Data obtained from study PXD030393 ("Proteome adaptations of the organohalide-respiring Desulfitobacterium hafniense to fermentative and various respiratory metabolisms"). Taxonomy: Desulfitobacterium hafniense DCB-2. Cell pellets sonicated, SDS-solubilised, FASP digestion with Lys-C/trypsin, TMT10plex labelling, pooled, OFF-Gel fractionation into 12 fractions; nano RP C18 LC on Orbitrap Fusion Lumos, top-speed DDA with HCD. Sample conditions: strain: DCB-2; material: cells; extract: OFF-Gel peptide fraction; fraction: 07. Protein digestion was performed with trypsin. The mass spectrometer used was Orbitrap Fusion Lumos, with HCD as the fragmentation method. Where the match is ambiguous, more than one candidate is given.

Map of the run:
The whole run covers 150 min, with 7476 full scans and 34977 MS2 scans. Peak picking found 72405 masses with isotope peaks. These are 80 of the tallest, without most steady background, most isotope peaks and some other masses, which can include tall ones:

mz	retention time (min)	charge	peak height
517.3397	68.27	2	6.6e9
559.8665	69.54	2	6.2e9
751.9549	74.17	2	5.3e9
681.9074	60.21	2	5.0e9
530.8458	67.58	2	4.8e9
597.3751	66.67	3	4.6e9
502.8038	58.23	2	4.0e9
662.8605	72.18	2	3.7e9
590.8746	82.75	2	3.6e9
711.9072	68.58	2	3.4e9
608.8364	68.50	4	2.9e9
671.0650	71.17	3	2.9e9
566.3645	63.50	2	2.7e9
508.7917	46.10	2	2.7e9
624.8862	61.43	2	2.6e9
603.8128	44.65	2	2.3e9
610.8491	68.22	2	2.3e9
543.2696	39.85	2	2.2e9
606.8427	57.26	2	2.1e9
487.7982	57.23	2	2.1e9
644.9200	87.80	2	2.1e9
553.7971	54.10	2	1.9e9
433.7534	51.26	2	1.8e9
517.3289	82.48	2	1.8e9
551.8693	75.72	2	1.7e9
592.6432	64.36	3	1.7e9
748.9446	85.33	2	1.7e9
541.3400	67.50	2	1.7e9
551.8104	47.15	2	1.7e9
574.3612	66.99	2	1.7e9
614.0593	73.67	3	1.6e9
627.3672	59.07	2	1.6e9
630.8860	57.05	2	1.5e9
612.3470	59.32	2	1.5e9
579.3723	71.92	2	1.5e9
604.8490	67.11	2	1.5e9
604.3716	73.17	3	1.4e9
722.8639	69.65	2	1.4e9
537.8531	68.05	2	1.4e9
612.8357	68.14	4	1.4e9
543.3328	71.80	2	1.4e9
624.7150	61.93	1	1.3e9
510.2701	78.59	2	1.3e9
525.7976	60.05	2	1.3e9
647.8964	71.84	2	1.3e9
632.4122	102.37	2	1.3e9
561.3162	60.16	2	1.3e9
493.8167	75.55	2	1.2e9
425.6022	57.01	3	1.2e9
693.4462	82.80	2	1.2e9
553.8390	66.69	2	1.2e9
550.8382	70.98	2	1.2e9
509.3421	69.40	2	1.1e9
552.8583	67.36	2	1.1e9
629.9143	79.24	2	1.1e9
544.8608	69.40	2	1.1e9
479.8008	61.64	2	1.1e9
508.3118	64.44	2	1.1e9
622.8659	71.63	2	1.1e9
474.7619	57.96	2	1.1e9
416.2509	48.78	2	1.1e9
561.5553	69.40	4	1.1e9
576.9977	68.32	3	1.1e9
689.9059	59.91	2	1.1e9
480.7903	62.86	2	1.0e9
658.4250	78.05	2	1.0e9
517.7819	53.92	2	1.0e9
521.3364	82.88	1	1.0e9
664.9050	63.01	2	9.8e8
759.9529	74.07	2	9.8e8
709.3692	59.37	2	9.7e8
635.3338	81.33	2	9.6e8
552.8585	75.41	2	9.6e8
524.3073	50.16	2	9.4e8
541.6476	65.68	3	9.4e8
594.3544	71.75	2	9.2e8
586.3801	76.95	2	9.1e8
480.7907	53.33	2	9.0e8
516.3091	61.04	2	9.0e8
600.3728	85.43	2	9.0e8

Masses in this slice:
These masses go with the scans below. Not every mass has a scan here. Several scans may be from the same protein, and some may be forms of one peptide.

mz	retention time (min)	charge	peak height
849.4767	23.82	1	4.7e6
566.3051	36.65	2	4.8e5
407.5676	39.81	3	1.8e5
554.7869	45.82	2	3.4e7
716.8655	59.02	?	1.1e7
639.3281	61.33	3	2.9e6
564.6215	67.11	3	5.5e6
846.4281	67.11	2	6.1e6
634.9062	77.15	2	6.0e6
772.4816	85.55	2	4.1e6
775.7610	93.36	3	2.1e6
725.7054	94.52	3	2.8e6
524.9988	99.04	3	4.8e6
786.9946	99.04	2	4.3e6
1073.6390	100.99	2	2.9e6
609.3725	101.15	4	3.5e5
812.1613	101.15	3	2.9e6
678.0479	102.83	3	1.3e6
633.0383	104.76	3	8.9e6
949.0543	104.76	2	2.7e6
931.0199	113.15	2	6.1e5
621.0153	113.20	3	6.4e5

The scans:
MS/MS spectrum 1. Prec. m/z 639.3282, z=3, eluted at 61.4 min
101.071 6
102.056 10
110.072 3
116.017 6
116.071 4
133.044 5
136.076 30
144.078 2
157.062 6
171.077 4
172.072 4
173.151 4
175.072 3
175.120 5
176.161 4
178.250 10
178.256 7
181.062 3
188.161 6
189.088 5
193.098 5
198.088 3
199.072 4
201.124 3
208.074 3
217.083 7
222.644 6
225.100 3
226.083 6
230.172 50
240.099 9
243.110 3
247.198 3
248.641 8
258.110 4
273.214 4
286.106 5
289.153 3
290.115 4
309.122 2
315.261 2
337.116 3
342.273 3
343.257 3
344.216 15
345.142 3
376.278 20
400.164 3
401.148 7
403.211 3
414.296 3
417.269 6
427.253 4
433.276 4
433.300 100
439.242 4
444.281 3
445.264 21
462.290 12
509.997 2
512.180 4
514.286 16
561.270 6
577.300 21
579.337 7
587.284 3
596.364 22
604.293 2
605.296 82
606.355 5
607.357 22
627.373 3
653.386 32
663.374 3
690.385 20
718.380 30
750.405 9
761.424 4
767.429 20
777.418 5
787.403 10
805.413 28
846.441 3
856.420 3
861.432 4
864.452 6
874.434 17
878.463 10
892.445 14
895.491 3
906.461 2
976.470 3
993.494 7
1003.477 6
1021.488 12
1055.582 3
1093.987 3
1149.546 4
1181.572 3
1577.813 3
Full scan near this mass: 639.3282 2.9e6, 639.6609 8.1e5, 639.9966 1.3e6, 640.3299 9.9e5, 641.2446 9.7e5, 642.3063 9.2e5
Suggested sequence: [TMT6plex]-NTC[Carbamidomethyl]ISSEQNGYGK[TMT6plex] (very high)
Protein: HipA-like C-terminal domain-containing protein (Dhaf_4948, B8G0K5)
Matched peaks:
  101.071 Q immonium
  102.056 E immonium
  133.044 C(cam) immonium
  136.076 Y immonium
  144.078 int NG-28
  157.062 int SS-18
  172.072 int NG
  175.072 int SS
  189.088 int SE-28
  199.072 int SE-18
  201.124 int IS
  217.083 int SE
  230.172 cleaved tag
  240.099 int EQ-18
  243.110 int QN
  258.110 int EQ
  344.216 b1
  345.142 int SEQ
  376.278 y1
  417.269 a2
  427.253 b2-18
  433.300 y2
  445.264 b2
  577.300 a3
  579.337 y3-17
  587.284 b3-18
  596.364 y3
  605.296 b3
  653.386 y4
  690.385 a4
  718.380 b4
  750.405 y5-17
  767.429 y5
  777.418 a5
  787.403 b5-18
  805.413 b5
  864.452 a6
  874.434 b6-18
  878.463 y6-17
  892.445 b6
  895.491 y6
  993.494 a7
  1003.477 b7-18
  1021.488 b7
  1149.546 b8
  1181.572 y9-17

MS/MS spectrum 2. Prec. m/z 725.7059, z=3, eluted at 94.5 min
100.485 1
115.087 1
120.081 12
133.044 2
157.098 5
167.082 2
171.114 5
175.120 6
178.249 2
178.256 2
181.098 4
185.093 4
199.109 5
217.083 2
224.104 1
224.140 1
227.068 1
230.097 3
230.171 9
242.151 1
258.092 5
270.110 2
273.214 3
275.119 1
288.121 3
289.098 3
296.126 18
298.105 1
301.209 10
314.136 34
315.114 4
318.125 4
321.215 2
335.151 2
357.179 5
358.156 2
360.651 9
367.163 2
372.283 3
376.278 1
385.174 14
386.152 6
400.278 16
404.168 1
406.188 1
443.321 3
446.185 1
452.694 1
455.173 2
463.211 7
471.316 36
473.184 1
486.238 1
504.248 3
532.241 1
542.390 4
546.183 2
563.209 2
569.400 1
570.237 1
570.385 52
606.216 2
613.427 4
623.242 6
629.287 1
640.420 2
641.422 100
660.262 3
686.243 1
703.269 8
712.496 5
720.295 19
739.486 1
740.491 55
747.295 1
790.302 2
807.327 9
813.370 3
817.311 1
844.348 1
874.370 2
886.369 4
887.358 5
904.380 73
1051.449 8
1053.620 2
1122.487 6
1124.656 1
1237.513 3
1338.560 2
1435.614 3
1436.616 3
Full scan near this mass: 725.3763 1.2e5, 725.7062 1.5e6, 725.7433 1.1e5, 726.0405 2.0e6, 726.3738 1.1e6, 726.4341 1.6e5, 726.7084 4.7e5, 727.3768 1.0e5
Suggested sequence: [TMT6plex]-AVAVAVPTDAFPSPC[Carbamidomethyl]GAC[Carbamidomethyl]R (very high)
Protein: Cytidine deaminase (Dhaf_4276, B8FUL1)
Matched peaks:
  120.081 F immonium
  133.044 C(cam) immonium
  157.098 int PS-28
  167.082 int PS-18
  171.114 int VA
  175.120 y1
  181.098 int PT-18
  185.093 int PS
  199.109 int PT
  217.083 int TD
  230.097 int PC[Carbamidomethyl]-28
  230.171 cleaved tag
  242.151 int AVA
  258.092 int PC[Carbamidomethyl]
  270.110 int TDA-18
  273.214 a1
  288.121 int TDA
  289.098 int C[Carbamidomethyl]GA
  296.126 int PTD-18
  301.209 b1
  314.136 int PTD
  315.114 int PC[Carbamidomethyl]G
  318.125 y2-17
  335.151 y2
  360.651 y6^2
  372.283 a2
  385.174 int PTDA
  386.152 int PC[Carbamidomethyl]GA
  400.278 b2
  404.168 y7^2
  406.188 y3
  443.321 a3
  446.185 y4-17
  452.694 y8^2
  463.211 y4
  471.316 b3
  532.241 int PTDAF
  542.390 a4
  546.183 int PC[Carbamidomethyl]GAC[Carbamidomethyl]
  570.237 int PSPC[Carbamidomethyl]GA
  570.385 b4
  606.216 y5-17
  613.427 a5
  623.242 y5
  641.422 b5
  703.269 y6-17
  712.496 a6
  720.295 y6
  740.491 b6
  790.302 y7-17
  807.327 y7
  886.369 y8-18
  887.358 y8-17
  904.380 y8
  1051.449 y9
  1053.620 b9
  1122.487 y10
  1124.656 b10
  1237.513 y11
  1338.560 y12
  1435.614 y13
  1436.616 y13+i

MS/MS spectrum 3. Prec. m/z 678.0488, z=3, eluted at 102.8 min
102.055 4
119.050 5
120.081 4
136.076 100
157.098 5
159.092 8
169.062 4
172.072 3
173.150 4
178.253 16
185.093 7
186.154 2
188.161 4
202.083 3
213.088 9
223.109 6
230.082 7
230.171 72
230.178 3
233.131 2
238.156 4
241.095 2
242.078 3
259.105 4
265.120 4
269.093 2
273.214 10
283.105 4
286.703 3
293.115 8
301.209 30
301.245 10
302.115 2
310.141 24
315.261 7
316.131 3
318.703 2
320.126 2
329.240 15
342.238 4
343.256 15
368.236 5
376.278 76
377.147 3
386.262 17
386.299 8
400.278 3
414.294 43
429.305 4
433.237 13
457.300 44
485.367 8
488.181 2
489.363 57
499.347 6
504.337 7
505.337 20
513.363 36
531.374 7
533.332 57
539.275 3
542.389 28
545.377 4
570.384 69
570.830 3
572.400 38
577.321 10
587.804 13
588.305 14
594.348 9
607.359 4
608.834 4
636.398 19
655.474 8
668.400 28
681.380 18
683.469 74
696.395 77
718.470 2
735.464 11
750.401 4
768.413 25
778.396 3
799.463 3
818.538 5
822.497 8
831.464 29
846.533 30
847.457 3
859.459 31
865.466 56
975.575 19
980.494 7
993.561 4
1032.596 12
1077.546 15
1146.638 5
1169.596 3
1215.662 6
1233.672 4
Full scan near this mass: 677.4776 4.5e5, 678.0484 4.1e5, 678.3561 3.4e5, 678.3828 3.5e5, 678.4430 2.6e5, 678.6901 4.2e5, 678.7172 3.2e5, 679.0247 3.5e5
Suggested sequence: [TMT6plex]-INILYEGNSYM[Oxidation]LK[TMT6plex] (very high)
Protein: HipA-like C-terminal domain-containing protein (Dhaf_4948, B8G0K5)
Matched peaks:
  102.055 E immonium
  136.076 Y immonium
  230.171 cleaved tag
  241.095 int GNS-18
  259.105 int GNS
  286.703 y3-64^2
  315.261 a1
  318.703 y3^2
  343.256 b1
  376.278 y1
  429.305 a2
  457.300 b2
  489.363 y2
  542.389 a3
  570.384 b3
  572.400 y3-64
  636.398 y3
  655.474 a4
  683.469 b4
  735.464 y4-64
  799.463 y4
  818.538 a5
  822.497 y5-64
  846.533 b5
  975.575 b6
  993.561 y7-64
  1032.596 b7
  1146.638 b8
  1215.662 b9-18
  1233.672 b9

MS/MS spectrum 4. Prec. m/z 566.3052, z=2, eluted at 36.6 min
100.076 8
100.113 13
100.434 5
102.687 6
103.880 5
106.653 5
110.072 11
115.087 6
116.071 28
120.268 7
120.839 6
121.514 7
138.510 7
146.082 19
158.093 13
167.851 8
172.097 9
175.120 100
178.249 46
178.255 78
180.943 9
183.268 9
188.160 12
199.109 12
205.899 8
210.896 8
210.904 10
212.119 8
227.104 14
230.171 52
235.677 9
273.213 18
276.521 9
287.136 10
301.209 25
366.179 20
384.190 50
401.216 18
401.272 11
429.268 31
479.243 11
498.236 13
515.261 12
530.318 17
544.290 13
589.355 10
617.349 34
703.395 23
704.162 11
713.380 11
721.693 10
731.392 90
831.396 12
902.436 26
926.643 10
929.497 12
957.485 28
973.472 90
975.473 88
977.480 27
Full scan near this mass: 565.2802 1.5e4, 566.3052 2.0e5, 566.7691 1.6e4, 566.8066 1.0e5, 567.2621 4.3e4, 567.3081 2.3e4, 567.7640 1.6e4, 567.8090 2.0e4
Suggested sequence: [TMT6plex]-AQTSNPER (very high)
Protein: Rhodanese domain protein (Dhaf_1508, B8FP35)
Matched peaks:
  158.093 y1-17
  175.120 y1
  230.171 cleaved tag
  273.213 a1
  287.136 y2-17
  301.209 b1
  384.190 y3-17
  401.216 y3
  401.272 a2
  429.268 b2
  498.236 y4-17
  515.261 y4
  530.318 b3
  589.355 a4
  617.349 b4
  703.395 a5
  713.380 b5-18
  731.392 b5
  831.396 y7
  929.497 a7
  957.485 b7

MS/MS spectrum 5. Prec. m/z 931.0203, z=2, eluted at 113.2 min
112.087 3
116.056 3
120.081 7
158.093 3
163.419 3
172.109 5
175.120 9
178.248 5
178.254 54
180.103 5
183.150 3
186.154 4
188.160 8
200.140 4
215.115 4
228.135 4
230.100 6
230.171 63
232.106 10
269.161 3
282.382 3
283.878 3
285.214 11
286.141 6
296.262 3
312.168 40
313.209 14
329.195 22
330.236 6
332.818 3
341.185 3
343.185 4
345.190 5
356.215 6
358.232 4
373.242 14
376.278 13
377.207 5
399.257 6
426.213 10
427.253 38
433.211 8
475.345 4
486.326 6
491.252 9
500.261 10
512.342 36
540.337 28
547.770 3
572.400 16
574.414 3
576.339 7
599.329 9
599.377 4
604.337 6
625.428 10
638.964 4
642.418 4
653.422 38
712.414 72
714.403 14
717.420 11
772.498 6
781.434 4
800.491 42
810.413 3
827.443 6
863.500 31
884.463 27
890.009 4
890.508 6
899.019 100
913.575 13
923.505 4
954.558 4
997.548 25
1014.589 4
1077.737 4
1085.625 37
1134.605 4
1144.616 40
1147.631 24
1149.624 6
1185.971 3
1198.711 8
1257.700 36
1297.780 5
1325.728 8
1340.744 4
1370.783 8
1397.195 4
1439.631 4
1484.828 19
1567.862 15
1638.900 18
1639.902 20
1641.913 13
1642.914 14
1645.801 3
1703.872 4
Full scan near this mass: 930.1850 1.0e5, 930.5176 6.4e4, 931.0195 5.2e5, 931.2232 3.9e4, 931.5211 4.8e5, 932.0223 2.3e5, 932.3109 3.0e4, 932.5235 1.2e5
Suggested sequence: [TMT6plex]-M[Oxidation]NILFIGDIVGNPGR (very high)
Protein: Metallophosphoesterase (Dhaf_3102, B8G064)
Matched peaks:
  112.087 R-17 immonium
  120.081 F immonium
  158.093 y1-17
  175.120 y1
  215.115 y2-17
  230.171 cleaved tag
  286.141 int IGD
  312.168 y3-17
  329.195 y3
  377.207 b1
  426.213 y4-17
  427.253 b2-64
  433.211 int FIGD
  491.252 b2
  500.261 y5
  540.337 b3-64
  576.339 a3
  599.329 y6
  604.337 b3
  653.422 b4-64
  712.414 y7
  717.420 b4
  800.491 b5-64
  810.413 y8-17
  827.443 y8
  884.463 y9
  899.019 parent-64^2
  913.575 b6-64
  997.548 y10
  1085.625 b8-64
  1144.616 y11
  1149.624 b8
  1198.711 b9-64
  1257.700 y12
  1297.780 b10-64
  1370.783 y13
  1484.828 y14

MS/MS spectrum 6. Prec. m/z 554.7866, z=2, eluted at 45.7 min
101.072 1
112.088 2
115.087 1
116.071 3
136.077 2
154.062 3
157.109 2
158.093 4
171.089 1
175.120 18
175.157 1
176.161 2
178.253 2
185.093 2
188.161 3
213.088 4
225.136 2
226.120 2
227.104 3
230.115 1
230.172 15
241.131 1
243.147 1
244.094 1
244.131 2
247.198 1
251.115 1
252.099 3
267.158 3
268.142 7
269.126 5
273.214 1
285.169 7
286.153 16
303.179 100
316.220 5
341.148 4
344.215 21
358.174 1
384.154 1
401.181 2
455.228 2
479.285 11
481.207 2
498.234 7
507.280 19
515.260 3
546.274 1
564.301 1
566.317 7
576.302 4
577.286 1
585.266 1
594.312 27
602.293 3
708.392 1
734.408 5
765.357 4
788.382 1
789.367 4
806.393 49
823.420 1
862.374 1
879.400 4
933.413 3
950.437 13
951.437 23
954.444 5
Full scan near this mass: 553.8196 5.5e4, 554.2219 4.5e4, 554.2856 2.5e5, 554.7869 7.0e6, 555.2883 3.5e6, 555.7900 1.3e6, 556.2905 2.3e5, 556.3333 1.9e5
Suggested sequence: [TMT6plex]-NYSPDQR (very high)
Protein: Rhodanese domain protein (Dhaf_1508, B8FP35)
Matched peaks:
  101.072 Q immonium
  112.088 R-17 immonium
  136.077 Y immonium
  157.109 y1-18
  158.093 y1-17
  175.120 y1
  185.093 int SP
  213.088 int PD
  230.172 cleaved tag
  244.094 int DQ
  285.169 y2-18
  286.153 y2-17
  303.179 y2
  316.220 a1
  341.148 int PDQ
  344.215 b1
  401.181 y3-17
  479.285 a2
  498.234 y4-17
  507.280 b2
  515.260 y4
  546.274 parent-17^2
  566.317 a3
  576.302 b3-18
  577.286 b3-17
  585.266 y5-17
  594.312 b3
  602.293 y5
  765.357 y6
  788.382 b5-18
  789.367 b5-17
  806.393 b5

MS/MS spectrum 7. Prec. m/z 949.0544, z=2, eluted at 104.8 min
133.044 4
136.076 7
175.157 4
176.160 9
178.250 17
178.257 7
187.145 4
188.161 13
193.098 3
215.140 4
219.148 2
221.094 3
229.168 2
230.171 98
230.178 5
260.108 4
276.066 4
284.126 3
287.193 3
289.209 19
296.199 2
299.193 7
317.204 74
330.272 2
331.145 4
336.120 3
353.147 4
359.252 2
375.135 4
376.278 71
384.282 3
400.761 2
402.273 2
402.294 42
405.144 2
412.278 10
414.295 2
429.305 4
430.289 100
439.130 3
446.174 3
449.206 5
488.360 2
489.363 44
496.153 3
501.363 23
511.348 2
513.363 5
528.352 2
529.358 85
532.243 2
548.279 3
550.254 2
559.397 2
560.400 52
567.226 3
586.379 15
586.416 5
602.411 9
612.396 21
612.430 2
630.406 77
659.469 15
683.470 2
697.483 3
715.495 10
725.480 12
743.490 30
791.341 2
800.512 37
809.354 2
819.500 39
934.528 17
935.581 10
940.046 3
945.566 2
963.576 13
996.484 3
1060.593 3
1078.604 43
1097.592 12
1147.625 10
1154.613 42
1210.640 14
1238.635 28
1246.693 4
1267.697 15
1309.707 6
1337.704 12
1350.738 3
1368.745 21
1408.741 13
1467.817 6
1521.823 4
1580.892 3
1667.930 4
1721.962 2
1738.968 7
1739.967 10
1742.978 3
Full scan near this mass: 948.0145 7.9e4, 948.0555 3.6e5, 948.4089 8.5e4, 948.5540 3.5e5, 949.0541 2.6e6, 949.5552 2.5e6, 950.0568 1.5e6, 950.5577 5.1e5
Suggested sequence: [TMT6plex]-SLVTLGYDC[Carbamidomethyl]VALK[TMT6plex] (very high)
Protein: Rhodanese domain protein (Dhaf_1508, B8FP35)
Matched peaks:
  133.044 C(cam) immonium
  136.076 Y immonium
  187.145 int TL-28
  193.098 int GY-28
  215.140 int TL
  221.094 int GY
  230.171 cleaved tag
  260.108 int C[Carbamidomethyl]V
  276.066 int DC[Carbamidomethyl]
  289.209 a1
  317.204 b1
  331.145 int C[Carbamidomethyl]VA
  336.120 int GYD
  359.252 y1-17
  375.135 int DC[Carbamidomethyl]V
  376.278 y1
  402.294 a2
  412.278 b2-18
  430.289 b2
  439.130 int YDC[Carbamidomethyl]
  446.174 int DC[Carbamidomethyl]VA
  449.206 int LGYD
  489.363 y2
  496.153 int GYDC[Carbamidomethyl]
  501.363 a3
  511.348 b3-18
  529.358 b3
  560.400 y3
  602.411 a4
  612.396 b4-18
  630.406 b4
  659.469 y4
  715.495 a5
  725.480 b5-18
  743.490 b5
  800.512 b6
  819.500 y5
  934.528 y6
  935.581 a7
  940.046 parent-18^2
  945.566 b7-18
  963.576 b7
  1060.593 b8-18
  1078.604 b8
  1097.592 y7
  1154.613 y8
  1210.640 a9
  1238.635 b9
  1267.697 y9
  1309.707 a10
  1337.704 b10
  1350.738 y10-18
  1368.745 y10
  1408.741 b11
  1467.817 y11
  1521.823 b12
  1580.892 y12

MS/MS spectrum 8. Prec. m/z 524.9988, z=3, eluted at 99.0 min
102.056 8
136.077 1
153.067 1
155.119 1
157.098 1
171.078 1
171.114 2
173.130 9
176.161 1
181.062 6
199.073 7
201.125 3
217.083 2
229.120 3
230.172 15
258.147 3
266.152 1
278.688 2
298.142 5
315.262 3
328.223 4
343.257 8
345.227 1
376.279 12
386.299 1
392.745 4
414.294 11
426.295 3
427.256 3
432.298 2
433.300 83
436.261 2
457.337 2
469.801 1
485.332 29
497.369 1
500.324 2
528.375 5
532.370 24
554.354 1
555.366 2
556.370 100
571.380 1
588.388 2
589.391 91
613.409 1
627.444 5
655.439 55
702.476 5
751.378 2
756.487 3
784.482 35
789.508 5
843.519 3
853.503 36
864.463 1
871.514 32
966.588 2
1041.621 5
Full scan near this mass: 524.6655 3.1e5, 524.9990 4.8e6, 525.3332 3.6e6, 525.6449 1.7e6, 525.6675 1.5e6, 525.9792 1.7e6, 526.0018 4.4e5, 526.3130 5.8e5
Suggested sequence: [TMT6plex]-LAAAVESIGVGK[TMT6plex] (very high)
Protein: Adenylosuccinate lyase (Dhaf_4928, B8G0I6)
Matched peaks:
  102.056 E immonium
  157.098 int GV
  171.114 int AV
  173.130 int SI-28
  199.073 int ES-18
  201.125 int SI
  217.083 int ES
  229.120 int VE
  230.172 cleaved tag
  258.147 int SIG
  315.262 a1
  343.257 b1
  376.279 y1
  386.299 a2
  414.294 b2
  433.300 y2
  457.337 a3
  485.332 b3
  528.375 a4
  532.370 y3
  556.370 b4
  571.380 y4-18
  589.391 y4
  627.444 a5
  655.439 b5
  702.476 y5
  756.487 a6
  784.482 b6
  789.508 y6
  843.519 a7
  853.503 b7-18
  871.514 b7
  966.588 b8-18
  1041.621 b9

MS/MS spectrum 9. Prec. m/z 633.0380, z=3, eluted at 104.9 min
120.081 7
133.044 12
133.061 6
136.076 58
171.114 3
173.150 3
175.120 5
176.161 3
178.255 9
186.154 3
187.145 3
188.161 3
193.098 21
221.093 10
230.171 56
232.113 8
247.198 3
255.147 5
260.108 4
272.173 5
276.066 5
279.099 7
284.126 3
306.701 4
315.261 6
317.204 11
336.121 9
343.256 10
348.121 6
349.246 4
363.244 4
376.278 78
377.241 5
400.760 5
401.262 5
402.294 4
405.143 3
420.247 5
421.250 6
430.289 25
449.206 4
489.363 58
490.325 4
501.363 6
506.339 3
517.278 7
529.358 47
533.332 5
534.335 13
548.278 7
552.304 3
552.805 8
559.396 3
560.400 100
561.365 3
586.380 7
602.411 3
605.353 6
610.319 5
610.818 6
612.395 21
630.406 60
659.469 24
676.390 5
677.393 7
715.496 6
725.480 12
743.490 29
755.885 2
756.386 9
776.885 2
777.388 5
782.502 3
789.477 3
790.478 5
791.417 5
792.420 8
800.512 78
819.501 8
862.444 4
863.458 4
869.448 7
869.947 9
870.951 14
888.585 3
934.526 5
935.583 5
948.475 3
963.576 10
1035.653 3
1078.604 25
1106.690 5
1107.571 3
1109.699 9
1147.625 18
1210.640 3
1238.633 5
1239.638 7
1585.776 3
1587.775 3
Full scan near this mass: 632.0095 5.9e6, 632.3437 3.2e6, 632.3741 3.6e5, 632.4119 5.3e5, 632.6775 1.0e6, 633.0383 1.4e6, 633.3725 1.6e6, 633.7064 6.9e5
Same neutral mass as scan 7, at another charge and at about the same time. The peaks in common include that scan's b8, b9, y1, y2, y3, y4, y5 and y6.
Suggested sequence: [TMT6plex]-SLVTLGYDC[Carbamidomethyl]VALK[TMT6plex] (very high)
Protein: Rhodanese domain protein (Dhaf_1508, B8FP35)
Matched peaks:
  133.044 C(cam) immonium
  136.076 Y immonium
  171.114 int LG
  193.098 int GY-28
  221.093 int GY
  230.171 cleaved tag
  232.113 int C[Carbamidomethyl]V-28
  260.108 int C[Carbamidomethyl]V
  276.066 int DC[Carbamidomethyl]
  279.099 int YD
  317.204 b1
  336.121 int GYD
  376.278 y1
  402.294 a2
  430.289 b2
  449.206 int LGYD
  489.363 y2
  501.363 a3
  529.358 b3
  560.400 y3
  602.411 a4
  612.395 b4-18
  630.406 b4
  659.469 y4
  715.496 a5
  725.480 b5-18
  743.490 b5
  782.502 b6-18
  800.512 b6
  819.501 y5
  934.526 y6
  935.583 a7
  963.576 b7
  1078.604 b8
  1210.640 a9
  1238.633 b9
  1239.638 b9+i

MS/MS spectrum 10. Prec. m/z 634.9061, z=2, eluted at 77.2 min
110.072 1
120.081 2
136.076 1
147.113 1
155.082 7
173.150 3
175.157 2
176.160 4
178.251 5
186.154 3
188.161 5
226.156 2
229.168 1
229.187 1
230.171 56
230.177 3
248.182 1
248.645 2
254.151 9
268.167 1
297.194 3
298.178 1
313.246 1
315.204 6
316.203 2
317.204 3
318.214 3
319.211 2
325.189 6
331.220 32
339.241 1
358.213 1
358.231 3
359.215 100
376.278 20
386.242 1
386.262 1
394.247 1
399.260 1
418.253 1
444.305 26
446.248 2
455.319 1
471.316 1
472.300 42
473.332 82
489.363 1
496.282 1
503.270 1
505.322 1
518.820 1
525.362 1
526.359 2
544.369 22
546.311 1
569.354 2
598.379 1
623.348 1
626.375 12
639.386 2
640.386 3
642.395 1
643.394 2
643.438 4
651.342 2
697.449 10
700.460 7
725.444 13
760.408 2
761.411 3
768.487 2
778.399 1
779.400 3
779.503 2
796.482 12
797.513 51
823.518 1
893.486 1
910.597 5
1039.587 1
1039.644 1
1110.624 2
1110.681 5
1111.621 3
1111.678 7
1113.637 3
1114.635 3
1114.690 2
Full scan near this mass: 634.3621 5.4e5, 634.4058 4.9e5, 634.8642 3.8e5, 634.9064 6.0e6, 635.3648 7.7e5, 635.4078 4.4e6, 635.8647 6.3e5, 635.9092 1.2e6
Suggested sequence: [TMT6plex]-EIPGVAPK[TMT6plex] (very high)
Protein: Transcription-repair-coupling factor (mfd, B8FZB7)
Matched peaks:
  155.082 int PG
  230.171 cleaved tag
  254.151 int PGV
  268.167 int IPG
  325.189 int PGVA
  331.220 a1
  359.215 b1
  376.278 y1
  399.260 y6^2
  444.305 a2
  455.319 y2-18
  472.300 b2
  473.332 y2
  526.359 y3-18
  544.369 y3
  569.354 b3
  598.379 a4
  626.375 b4
  643.438 y4
  697.449 a5
  700.460 y5
  725.444 b5
  768.487 a6
  796.482 b6
  797.513 y6
  910.597 y7

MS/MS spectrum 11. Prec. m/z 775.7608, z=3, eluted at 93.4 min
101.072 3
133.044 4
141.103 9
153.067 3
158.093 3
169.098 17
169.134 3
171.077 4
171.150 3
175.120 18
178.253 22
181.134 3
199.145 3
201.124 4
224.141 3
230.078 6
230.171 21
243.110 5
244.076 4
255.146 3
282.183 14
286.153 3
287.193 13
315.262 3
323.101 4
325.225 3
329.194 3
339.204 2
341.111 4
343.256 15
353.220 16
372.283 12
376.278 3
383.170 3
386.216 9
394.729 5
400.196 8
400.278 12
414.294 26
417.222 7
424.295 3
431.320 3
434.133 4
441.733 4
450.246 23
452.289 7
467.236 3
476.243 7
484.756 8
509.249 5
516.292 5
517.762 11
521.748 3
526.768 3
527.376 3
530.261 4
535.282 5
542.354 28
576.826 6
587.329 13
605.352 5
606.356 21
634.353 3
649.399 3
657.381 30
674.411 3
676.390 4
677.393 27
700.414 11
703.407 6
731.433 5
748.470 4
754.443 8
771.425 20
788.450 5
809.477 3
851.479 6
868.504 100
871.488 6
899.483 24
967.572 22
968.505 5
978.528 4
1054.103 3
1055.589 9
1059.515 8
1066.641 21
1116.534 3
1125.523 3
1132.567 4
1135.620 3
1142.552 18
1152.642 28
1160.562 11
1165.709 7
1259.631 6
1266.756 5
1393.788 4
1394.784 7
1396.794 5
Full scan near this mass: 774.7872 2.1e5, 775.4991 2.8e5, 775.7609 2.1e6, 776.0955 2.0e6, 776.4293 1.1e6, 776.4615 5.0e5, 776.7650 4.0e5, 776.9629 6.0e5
Suggested sequence: [TMT6plex]-LAQDNQC[Carbamidomethyl]TVVVPALAVNQR (very high)
Protein: Transcription-repair-coupling factor (mfd, B8FZB7)
Matched peaks:
  101.072 Q immonium
  133.044 C(cam) immonium
  141.103 int PA-28
  158.093 y1-17
  169.098 int PA
  171.150 int VV-28
  175.120 y1
  199.145 int VV
  201.124 int TV
  230.078 int DN
  230.171 cleaved tag
  243.110 int NQ
  282.183 int PAL
  286.153 y2-17
  315.262 a1
  343.256 b1
  353.220 int PALA
  400.196 y3-17
  414.294 b2
  417.222 y3
  452.289 int PALAV
  516.292 y4
  542.354 b3
  587.329 y5
  657.381 b4
  700.414 y6
  771.425 b5
  851.479 y8-17
  868.504 y8
  871.488 a6
  899.483 b6
  967.572 y9
  1059.515 b7
  1066.641 y10
  1132.567 a8
  1142.552 b8-18
  1160.562 b8
  1165.709 y11
  1259.631 b9
  1266.756 y12

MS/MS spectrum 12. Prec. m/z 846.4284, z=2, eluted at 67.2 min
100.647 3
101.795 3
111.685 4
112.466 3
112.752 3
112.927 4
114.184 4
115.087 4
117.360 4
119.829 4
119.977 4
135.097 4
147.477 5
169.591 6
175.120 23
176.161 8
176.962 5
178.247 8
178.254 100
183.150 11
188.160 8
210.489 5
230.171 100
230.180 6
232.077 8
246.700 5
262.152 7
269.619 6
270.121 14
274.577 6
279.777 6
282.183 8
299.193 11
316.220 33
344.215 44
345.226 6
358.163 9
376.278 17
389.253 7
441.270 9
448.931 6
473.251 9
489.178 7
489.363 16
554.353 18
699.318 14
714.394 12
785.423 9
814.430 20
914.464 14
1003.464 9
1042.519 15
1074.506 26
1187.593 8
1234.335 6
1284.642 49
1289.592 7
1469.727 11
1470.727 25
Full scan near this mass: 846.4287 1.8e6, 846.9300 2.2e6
Suggested sequence: [TMT6plex]-NPIAC[Carbamidomethyl]EQIAGM[Oxidation]SR (very high)
Protein: Adenylosuccinate lyase (Dhaf_4928, B8G0I6)
Matched peaks:
  175.120 y1
  230.171 cleaved tag
  262.152 y2
  282.183 int PIA
  316.220 a1
  344.215 b1
  441.270 b2
  473.251 y5-64
  489.178 int AC[Carbamidomethyl]EQ
  554.353 b3
  699.318 int PIAC[Carbamidomethyl]EQ
  714.394 y7-64
  785.423 b5
  814.430 parent-64^2
  914.464 b6
  1003.464 y9-64
  1042.519 b7
  1074.506 y10-64
  1187.593 y11-64
  1284.642 y12-64

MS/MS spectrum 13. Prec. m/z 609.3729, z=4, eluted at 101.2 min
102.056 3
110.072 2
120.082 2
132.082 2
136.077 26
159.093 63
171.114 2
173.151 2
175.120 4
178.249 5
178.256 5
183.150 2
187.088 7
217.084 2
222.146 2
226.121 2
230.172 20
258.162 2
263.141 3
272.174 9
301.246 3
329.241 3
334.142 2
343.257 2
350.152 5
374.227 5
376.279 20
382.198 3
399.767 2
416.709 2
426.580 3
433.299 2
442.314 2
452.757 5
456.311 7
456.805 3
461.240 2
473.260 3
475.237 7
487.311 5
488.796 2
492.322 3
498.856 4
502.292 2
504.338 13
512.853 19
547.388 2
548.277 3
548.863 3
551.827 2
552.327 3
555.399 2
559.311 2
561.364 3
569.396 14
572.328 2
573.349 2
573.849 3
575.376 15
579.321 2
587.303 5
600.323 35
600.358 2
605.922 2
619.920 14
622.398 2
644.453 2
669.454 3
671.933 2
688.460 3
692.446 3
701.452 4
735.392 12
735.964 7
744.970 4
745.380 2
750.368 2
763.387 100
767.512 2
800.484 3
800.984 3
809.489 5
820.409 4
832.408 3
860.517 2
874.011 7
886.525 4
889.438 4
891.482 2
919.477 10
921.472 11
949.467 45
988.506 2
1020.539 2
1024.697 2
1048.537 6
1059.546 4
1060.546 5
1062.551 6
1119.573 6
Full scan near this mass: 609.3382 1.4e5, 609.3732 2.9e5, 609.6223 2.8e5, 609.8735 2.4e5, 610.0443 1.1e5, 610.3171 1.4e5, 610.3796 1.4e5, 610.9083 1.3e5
Suggested sequence: [TMT6plex]-GK[TMT6plex]PGLIITYSEELAQK[TMT6plex] (very high)
Protein: Transcription-repair-coupling factor (mfd, B8FZB7)
Matched peaks:
  102.056 E immonium
  136.077 Y immonium
  230.172 cleaved tag
  376.279 y1
  399.767 b4^2
  456.311 b5^2
  487.311 y2-17
  504.338 y2
  512.853 b6^2
  569.396 b7^2
  575.376 y3
  619.920 b8^2
  644.453 b2
  688.460 y4
  692.446 b9-18^2
  701.452 b9^2
  735.964 b10-18^2
  744.970 b10^2
  800.484 y5-17
  800.984 b11-17^2
  809.489 b11^2
  874.011 b12^2
  1024.697 b6

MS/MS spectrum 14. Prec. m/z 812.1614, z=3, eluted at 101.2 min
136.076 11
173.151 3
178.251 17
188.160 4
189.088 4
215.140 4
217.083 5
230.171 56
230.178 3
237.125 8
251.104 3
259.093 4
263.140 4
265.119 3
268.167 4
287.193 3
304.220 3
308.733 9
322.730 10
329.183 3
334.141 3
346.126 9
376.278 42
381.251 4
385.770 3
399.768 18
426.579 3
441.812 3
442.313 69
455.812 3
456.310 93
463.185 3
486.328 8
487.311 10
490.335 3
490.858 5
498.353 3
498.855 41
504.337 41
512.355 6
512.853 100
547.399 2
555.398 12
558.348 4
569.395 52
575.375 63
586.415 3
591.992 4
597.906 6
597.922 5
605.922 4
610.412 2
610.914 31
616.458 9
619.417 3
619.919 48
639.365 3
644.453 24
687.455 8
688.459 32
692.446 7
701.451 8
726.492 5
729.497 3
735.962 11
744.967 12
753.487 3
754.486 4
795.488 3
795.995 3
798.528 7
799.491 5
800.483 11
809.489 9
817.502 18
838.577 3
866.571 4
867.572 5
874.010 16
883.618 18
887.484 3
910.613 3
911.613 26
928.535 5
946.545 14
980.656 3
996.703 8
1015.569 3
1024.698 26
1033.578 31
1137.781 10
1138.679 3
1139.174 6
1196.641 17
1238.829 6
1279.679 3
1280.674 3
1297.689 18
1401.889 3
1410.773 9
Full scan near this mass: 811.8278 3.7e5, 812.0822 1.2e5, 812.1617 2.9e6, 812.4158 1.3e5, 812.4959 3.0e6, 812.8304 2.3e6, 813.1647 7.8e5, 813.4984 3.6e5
The same neutral mass as scan 13, at another charge and at about the same time. Shared peaks include scan 13's b9^2, b10^2, b11^2, b12^2, y1, y2, y3 and y4.
Suggested sequence: [TMT6plex]-GK[TMT6plex]PGLIITYSEELAQK[TMT6plex] (very high)
Protein: Transcription-repair-coupling factor (mfd, B8FZB7)
Matched peaks:
  136.076 Y immonium
  189.088 int SE-28
  215.140 int IT
  217.083 int SE
  230.171 cleaved tag
  237.125 int TY-28
  251.104 int YS
  259.093 int EE
  265.119 int TY
  268.167 int PGL
  287.193 b1
  322.730 b2^2
  346.126 int SEE
  376.278 y1
  381.251 int PGLI
  399.768 b4^2
  456.310 b5^2
  486.328 y2-18
  487.311 y2-17
  504.337 y2
  512.853 b6^2
  558.348 y3-17
  569.395 b7^2
  575.375 y3
  610.914 b8-18^2
  616.458 a2
  619.919 b8^2
  644.453 b2
  688.459 y4
  692.446 b9-18^2
  701.451 b9^2
  735.962 b10-18^2
  744.967 b10^2
  798.528 b4
  799.491 y5-18
  800.483 y5-17
  809.489 b11^2
  817.502 y5
  874.010 b12^2
  883.618 a5
  911.613 b5
  928.535 y6-18
  946.545 y6
  996.703 a6
  1015.569 y7-18
  1024.698 b6
  1033.578 y7
  1137.781 b7
  1196.641 y8
  1238.829 b8
  1279.679 y9-18
  1280.674 y9-17
  1297.689 y9
  1401.889 b9
  1410.773 y10

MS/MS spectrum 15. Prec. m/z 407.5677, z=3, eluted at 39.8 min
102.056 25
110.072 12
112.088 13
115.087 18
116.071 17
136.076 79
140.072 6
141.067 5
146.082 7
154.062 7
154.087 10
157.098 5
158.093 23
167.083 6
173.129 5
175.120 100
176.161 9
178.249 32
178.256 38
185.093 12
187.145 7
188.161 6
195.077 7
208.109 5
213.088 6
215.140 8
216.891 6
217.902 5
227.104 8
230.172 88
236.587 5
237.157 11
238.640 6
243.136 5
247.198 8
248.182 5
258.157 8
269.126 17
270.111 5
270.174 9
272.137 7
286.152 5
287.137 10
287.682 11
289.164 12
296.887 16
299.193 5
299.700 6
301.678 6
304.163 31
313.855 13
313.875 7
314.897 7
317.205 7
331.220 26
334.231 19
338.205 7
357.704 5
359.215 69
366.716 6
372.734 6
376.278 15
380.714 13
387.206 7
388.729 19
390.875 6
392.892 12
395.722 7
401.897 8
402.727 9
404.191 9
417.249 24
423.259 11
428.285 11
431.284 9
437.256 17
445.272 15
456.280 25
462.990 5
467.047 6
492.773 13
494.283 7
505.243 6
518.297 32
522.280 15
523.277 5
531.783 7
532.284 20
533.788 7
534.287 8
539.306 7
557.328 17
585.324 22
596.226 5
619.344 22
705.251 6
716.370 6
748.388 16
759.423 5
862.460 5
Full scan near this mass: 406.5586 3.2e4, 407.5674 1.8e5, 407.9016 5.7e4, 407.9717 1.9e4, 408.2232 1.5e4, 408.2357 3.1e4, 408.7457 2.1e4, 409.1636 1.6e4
Suggested sequence: [TMT6plex]-SRETTIER (very high)
Protein: Transcription-repair-coupling factor (mfd, B8FZB7)
Matched peaks:
  102.056 E immonium
  112.088 R-17 immonium
  158.093 y1-17
  175.120 y1
  230.172 cleaved tag
  237.157 b2^2
  286.152 y2-18
  287.137 y2-17
  301.678 b3^2
  304.163 y2
  317.205 b1
  402.727 b5^2
  417.249 y3
  456.280 b2-17
  518.297 y4
  585.324 b3-17
  619.344 y5
  748.388 y6

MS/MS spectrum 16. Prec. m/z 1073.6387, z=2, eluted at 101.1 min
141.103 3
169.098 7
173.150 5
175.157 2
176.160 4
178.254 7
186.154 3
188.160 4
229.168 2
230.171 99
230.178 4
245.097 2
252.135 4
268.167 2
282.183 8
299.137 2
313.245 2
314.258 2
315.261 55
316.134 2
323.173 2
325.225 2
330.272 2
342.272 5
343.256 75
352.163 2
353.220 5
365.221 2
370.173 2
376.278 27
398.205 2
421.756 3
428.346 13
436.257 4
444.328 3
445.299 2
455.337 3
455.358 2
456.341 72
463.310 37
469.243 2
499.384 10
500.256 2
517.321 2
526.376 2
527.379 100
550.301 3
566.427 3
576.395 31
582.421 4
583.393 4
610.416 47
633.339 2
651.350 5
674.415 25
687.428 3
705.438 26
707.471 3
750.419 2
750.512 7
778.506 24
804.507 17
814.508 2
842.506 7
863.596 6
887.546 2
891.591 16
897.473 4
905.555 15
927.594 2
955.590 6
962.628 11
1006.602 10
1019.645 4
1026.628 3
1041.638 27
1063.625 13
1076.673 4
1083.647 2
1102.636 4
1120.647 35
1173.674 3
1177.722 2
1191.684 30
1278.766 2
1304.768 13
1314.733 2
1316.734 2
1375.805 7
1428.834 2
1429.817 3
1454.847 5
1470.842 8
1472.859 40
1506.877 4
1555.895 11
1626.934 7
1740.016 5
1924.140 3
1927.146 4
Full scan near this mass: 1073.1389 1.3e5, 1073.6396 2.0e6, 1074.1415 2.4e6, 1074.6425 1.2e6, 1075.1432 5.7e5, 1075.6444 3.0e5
Suggested sequence: [TMT6plex]-ILAM[Oxidation]PALAGGTTVELSK[TMT6plex] (very high)
Protein: NADH-quinone oxidoreductase subunit J (Dhaf_3745, B8FRK1)
Matched peaks:
  141.103 int PA-28
  169.098 int PA
  230.171 cleaved tag
  245.097 int M[Oxidation]P
  282.183 int PAL
  315.261 a1
  316.134 int AM[Oxidation]P
  343.256 b1
  353.220 int PALA
  376.278 y1
  428.346 a2
  445.299 y2-18
  456.341 b2
  463.310 y2
  499.384 a3
  527.379 b3
  576.395 y3
  610.416 b4-64
  674.415 b4
  687.428 y4-18
  705.438 y4
  707.471 b5-64
  778.506 b6-64
  804.507 y5
  814.508 a6
  842.506 b6
  887.546 y6-18
  891.591 b7-64
  905.555 y6
  927.594 a7
  955.590 b7
  962.628 b8-64
  1006.602 y7
  1019.645 b9-64
  1026.628 b8
  1041.638 parent-64^2
  1063.625 y8
  1076.673 b10-64
  1083.647 b9
  1102.636 y9-18
  1120.647 y9
  1173.674 y10-18
  1177.722 b11-64
  1191.684 y10
  1278.766 b12-64
  1304.768 y11
  1375.805 y12
  1454.847 y13-18
  1472.859 y13
  1506.877 b14-64
  1555.895 y14-64
  1626.934 y15-64
  1740.016 y16-64

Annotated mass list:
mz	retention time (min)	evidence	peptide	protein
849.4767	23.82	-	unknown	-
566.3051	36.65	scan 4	[TMT6plex]-AQTSNPER	Rhodanese domain protein (B8FP35)
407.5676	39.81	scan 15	[TMT6plex]-SRETTIER	mfd
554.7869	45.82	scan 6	[TMT6plex]-NYSPDQR	Rhodanese domain protein (B8FP35)
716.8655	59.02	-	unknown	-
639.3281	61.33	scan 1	[TMT6plex]-NTC[Carbamidomethyl]ISSEQNGYGK[TMT6plex]	HipA-like C-terminal domain-containing protein (B8G0K5)
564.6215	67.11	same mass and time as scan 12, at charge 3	[TMT6plex]-NPIAC[Carbamidomethyl]EQIAGM[Oxidation]SR	Adenylosuccinate lyase (B8G0I6)
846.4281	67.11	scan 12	[TMT6plex]-NPIAC[Carbamidomethyl]EQIAGM[Oxidation]SR	Adenylosuccinate lyase (B8G0I6)
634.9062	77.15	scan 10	[TMT6plex]-EIPGVAPK[TMT6plex]	mfd
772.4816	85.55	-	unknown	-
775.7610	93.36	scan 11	[TMT6plex]-LAQDNQC[Carbamidomethyl]TVVVPALAVNQR	mfd
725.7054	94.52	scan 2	[TMT6plex]-AVAVAVPTDAFPSPC[Carbamidomethyl]GAC[Carbamidomethyl]R	Cytidine deaminase (B8FUL1)
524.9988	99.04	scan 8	[TMT6plex]-LAAAVESIGVGK[TMT6plex]	Adenylosuccinate lyase (B8G0I6)
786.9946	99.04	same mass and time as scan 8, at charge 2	[TMT6plex]-LAAAVESIGVGK[TMT6plex]	Adenylosuccinate lyase (B8G0I6)
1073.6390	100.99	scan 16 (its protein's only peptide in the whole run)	[TMT6plex]-ILAM[Oxidation]PALAGGTTVELSK[TMT6plex]	NADH-quinone oxidoreductase subunit J (B8FRK1) (rests on one peptide)
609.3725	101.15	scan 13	[TMT6plex]-GK[TMT6plex]PGLIITYSEELAQK[TMT6plex]	mfd
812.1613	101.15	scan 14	[TMT6plex]-GK[TMT6plex]PGLIITYSEELAQK[TMT6plex]	mfd
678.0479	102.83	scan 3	[TMT6plex]-INILYEGNSYM[Oxidation]LK[TMT6plex]	HipA-like C-terminal domain-containing protein (B8G0K5)
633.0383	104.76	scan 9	[TMT6plex]-SLVTLGYDC[Carbamidomethyl]VALK[TMT6plex]	Rhodanese domain protein (B8FP35)
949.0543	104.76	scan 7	[TMT6plex]-SLVTLGYDC[Carbamidomethyl]VALK[TMT6plex]	Rhodanese domain protein (B8FP35)
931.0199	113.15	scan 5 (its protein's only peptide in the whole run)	[TMT6plex]-M[Oxidation]NILFIGDIVGNPGR	Metallophosphoesterase (B8G064) (rests on one peptide)
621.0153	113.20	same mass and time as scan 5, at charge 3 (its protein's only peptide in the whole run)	[TMT6plex]-M[Oxidation]NILFIGDIVGNPGR	Metallophosphoesterase (B8G064) (rests on one peptide)

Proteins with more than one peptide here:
- Scans 1 and 3: 2 peptides of HipA-like C-terminal domain-containing protein (Dhaf_4948, B8G0K5). These scans cover residues 23-35 and 108-120 of its 314 residues.
- Scans 4, 6, 7 and 9: 3 peptides of Rhodanese domain protein (Dhaf_1508, B8FP35). These scans cover residues 105-112, 273-279 and 296-308 of its 352 residues.
- Scans 8 and 12: 2 peptides of Adenylosuccinate lyase (Dhaf_4928, B8G0I6). These scans cover residues 169-180 and 271-283 of its 433 residues.
- Scans 10, 11, 13, 14 and 15: 4 peptides of Transcription-repair-coupling factor (mfd, B8FZB7). These scans cover residues 68-83, 114-121, 128-146 and 391-398 of its 1197 residues.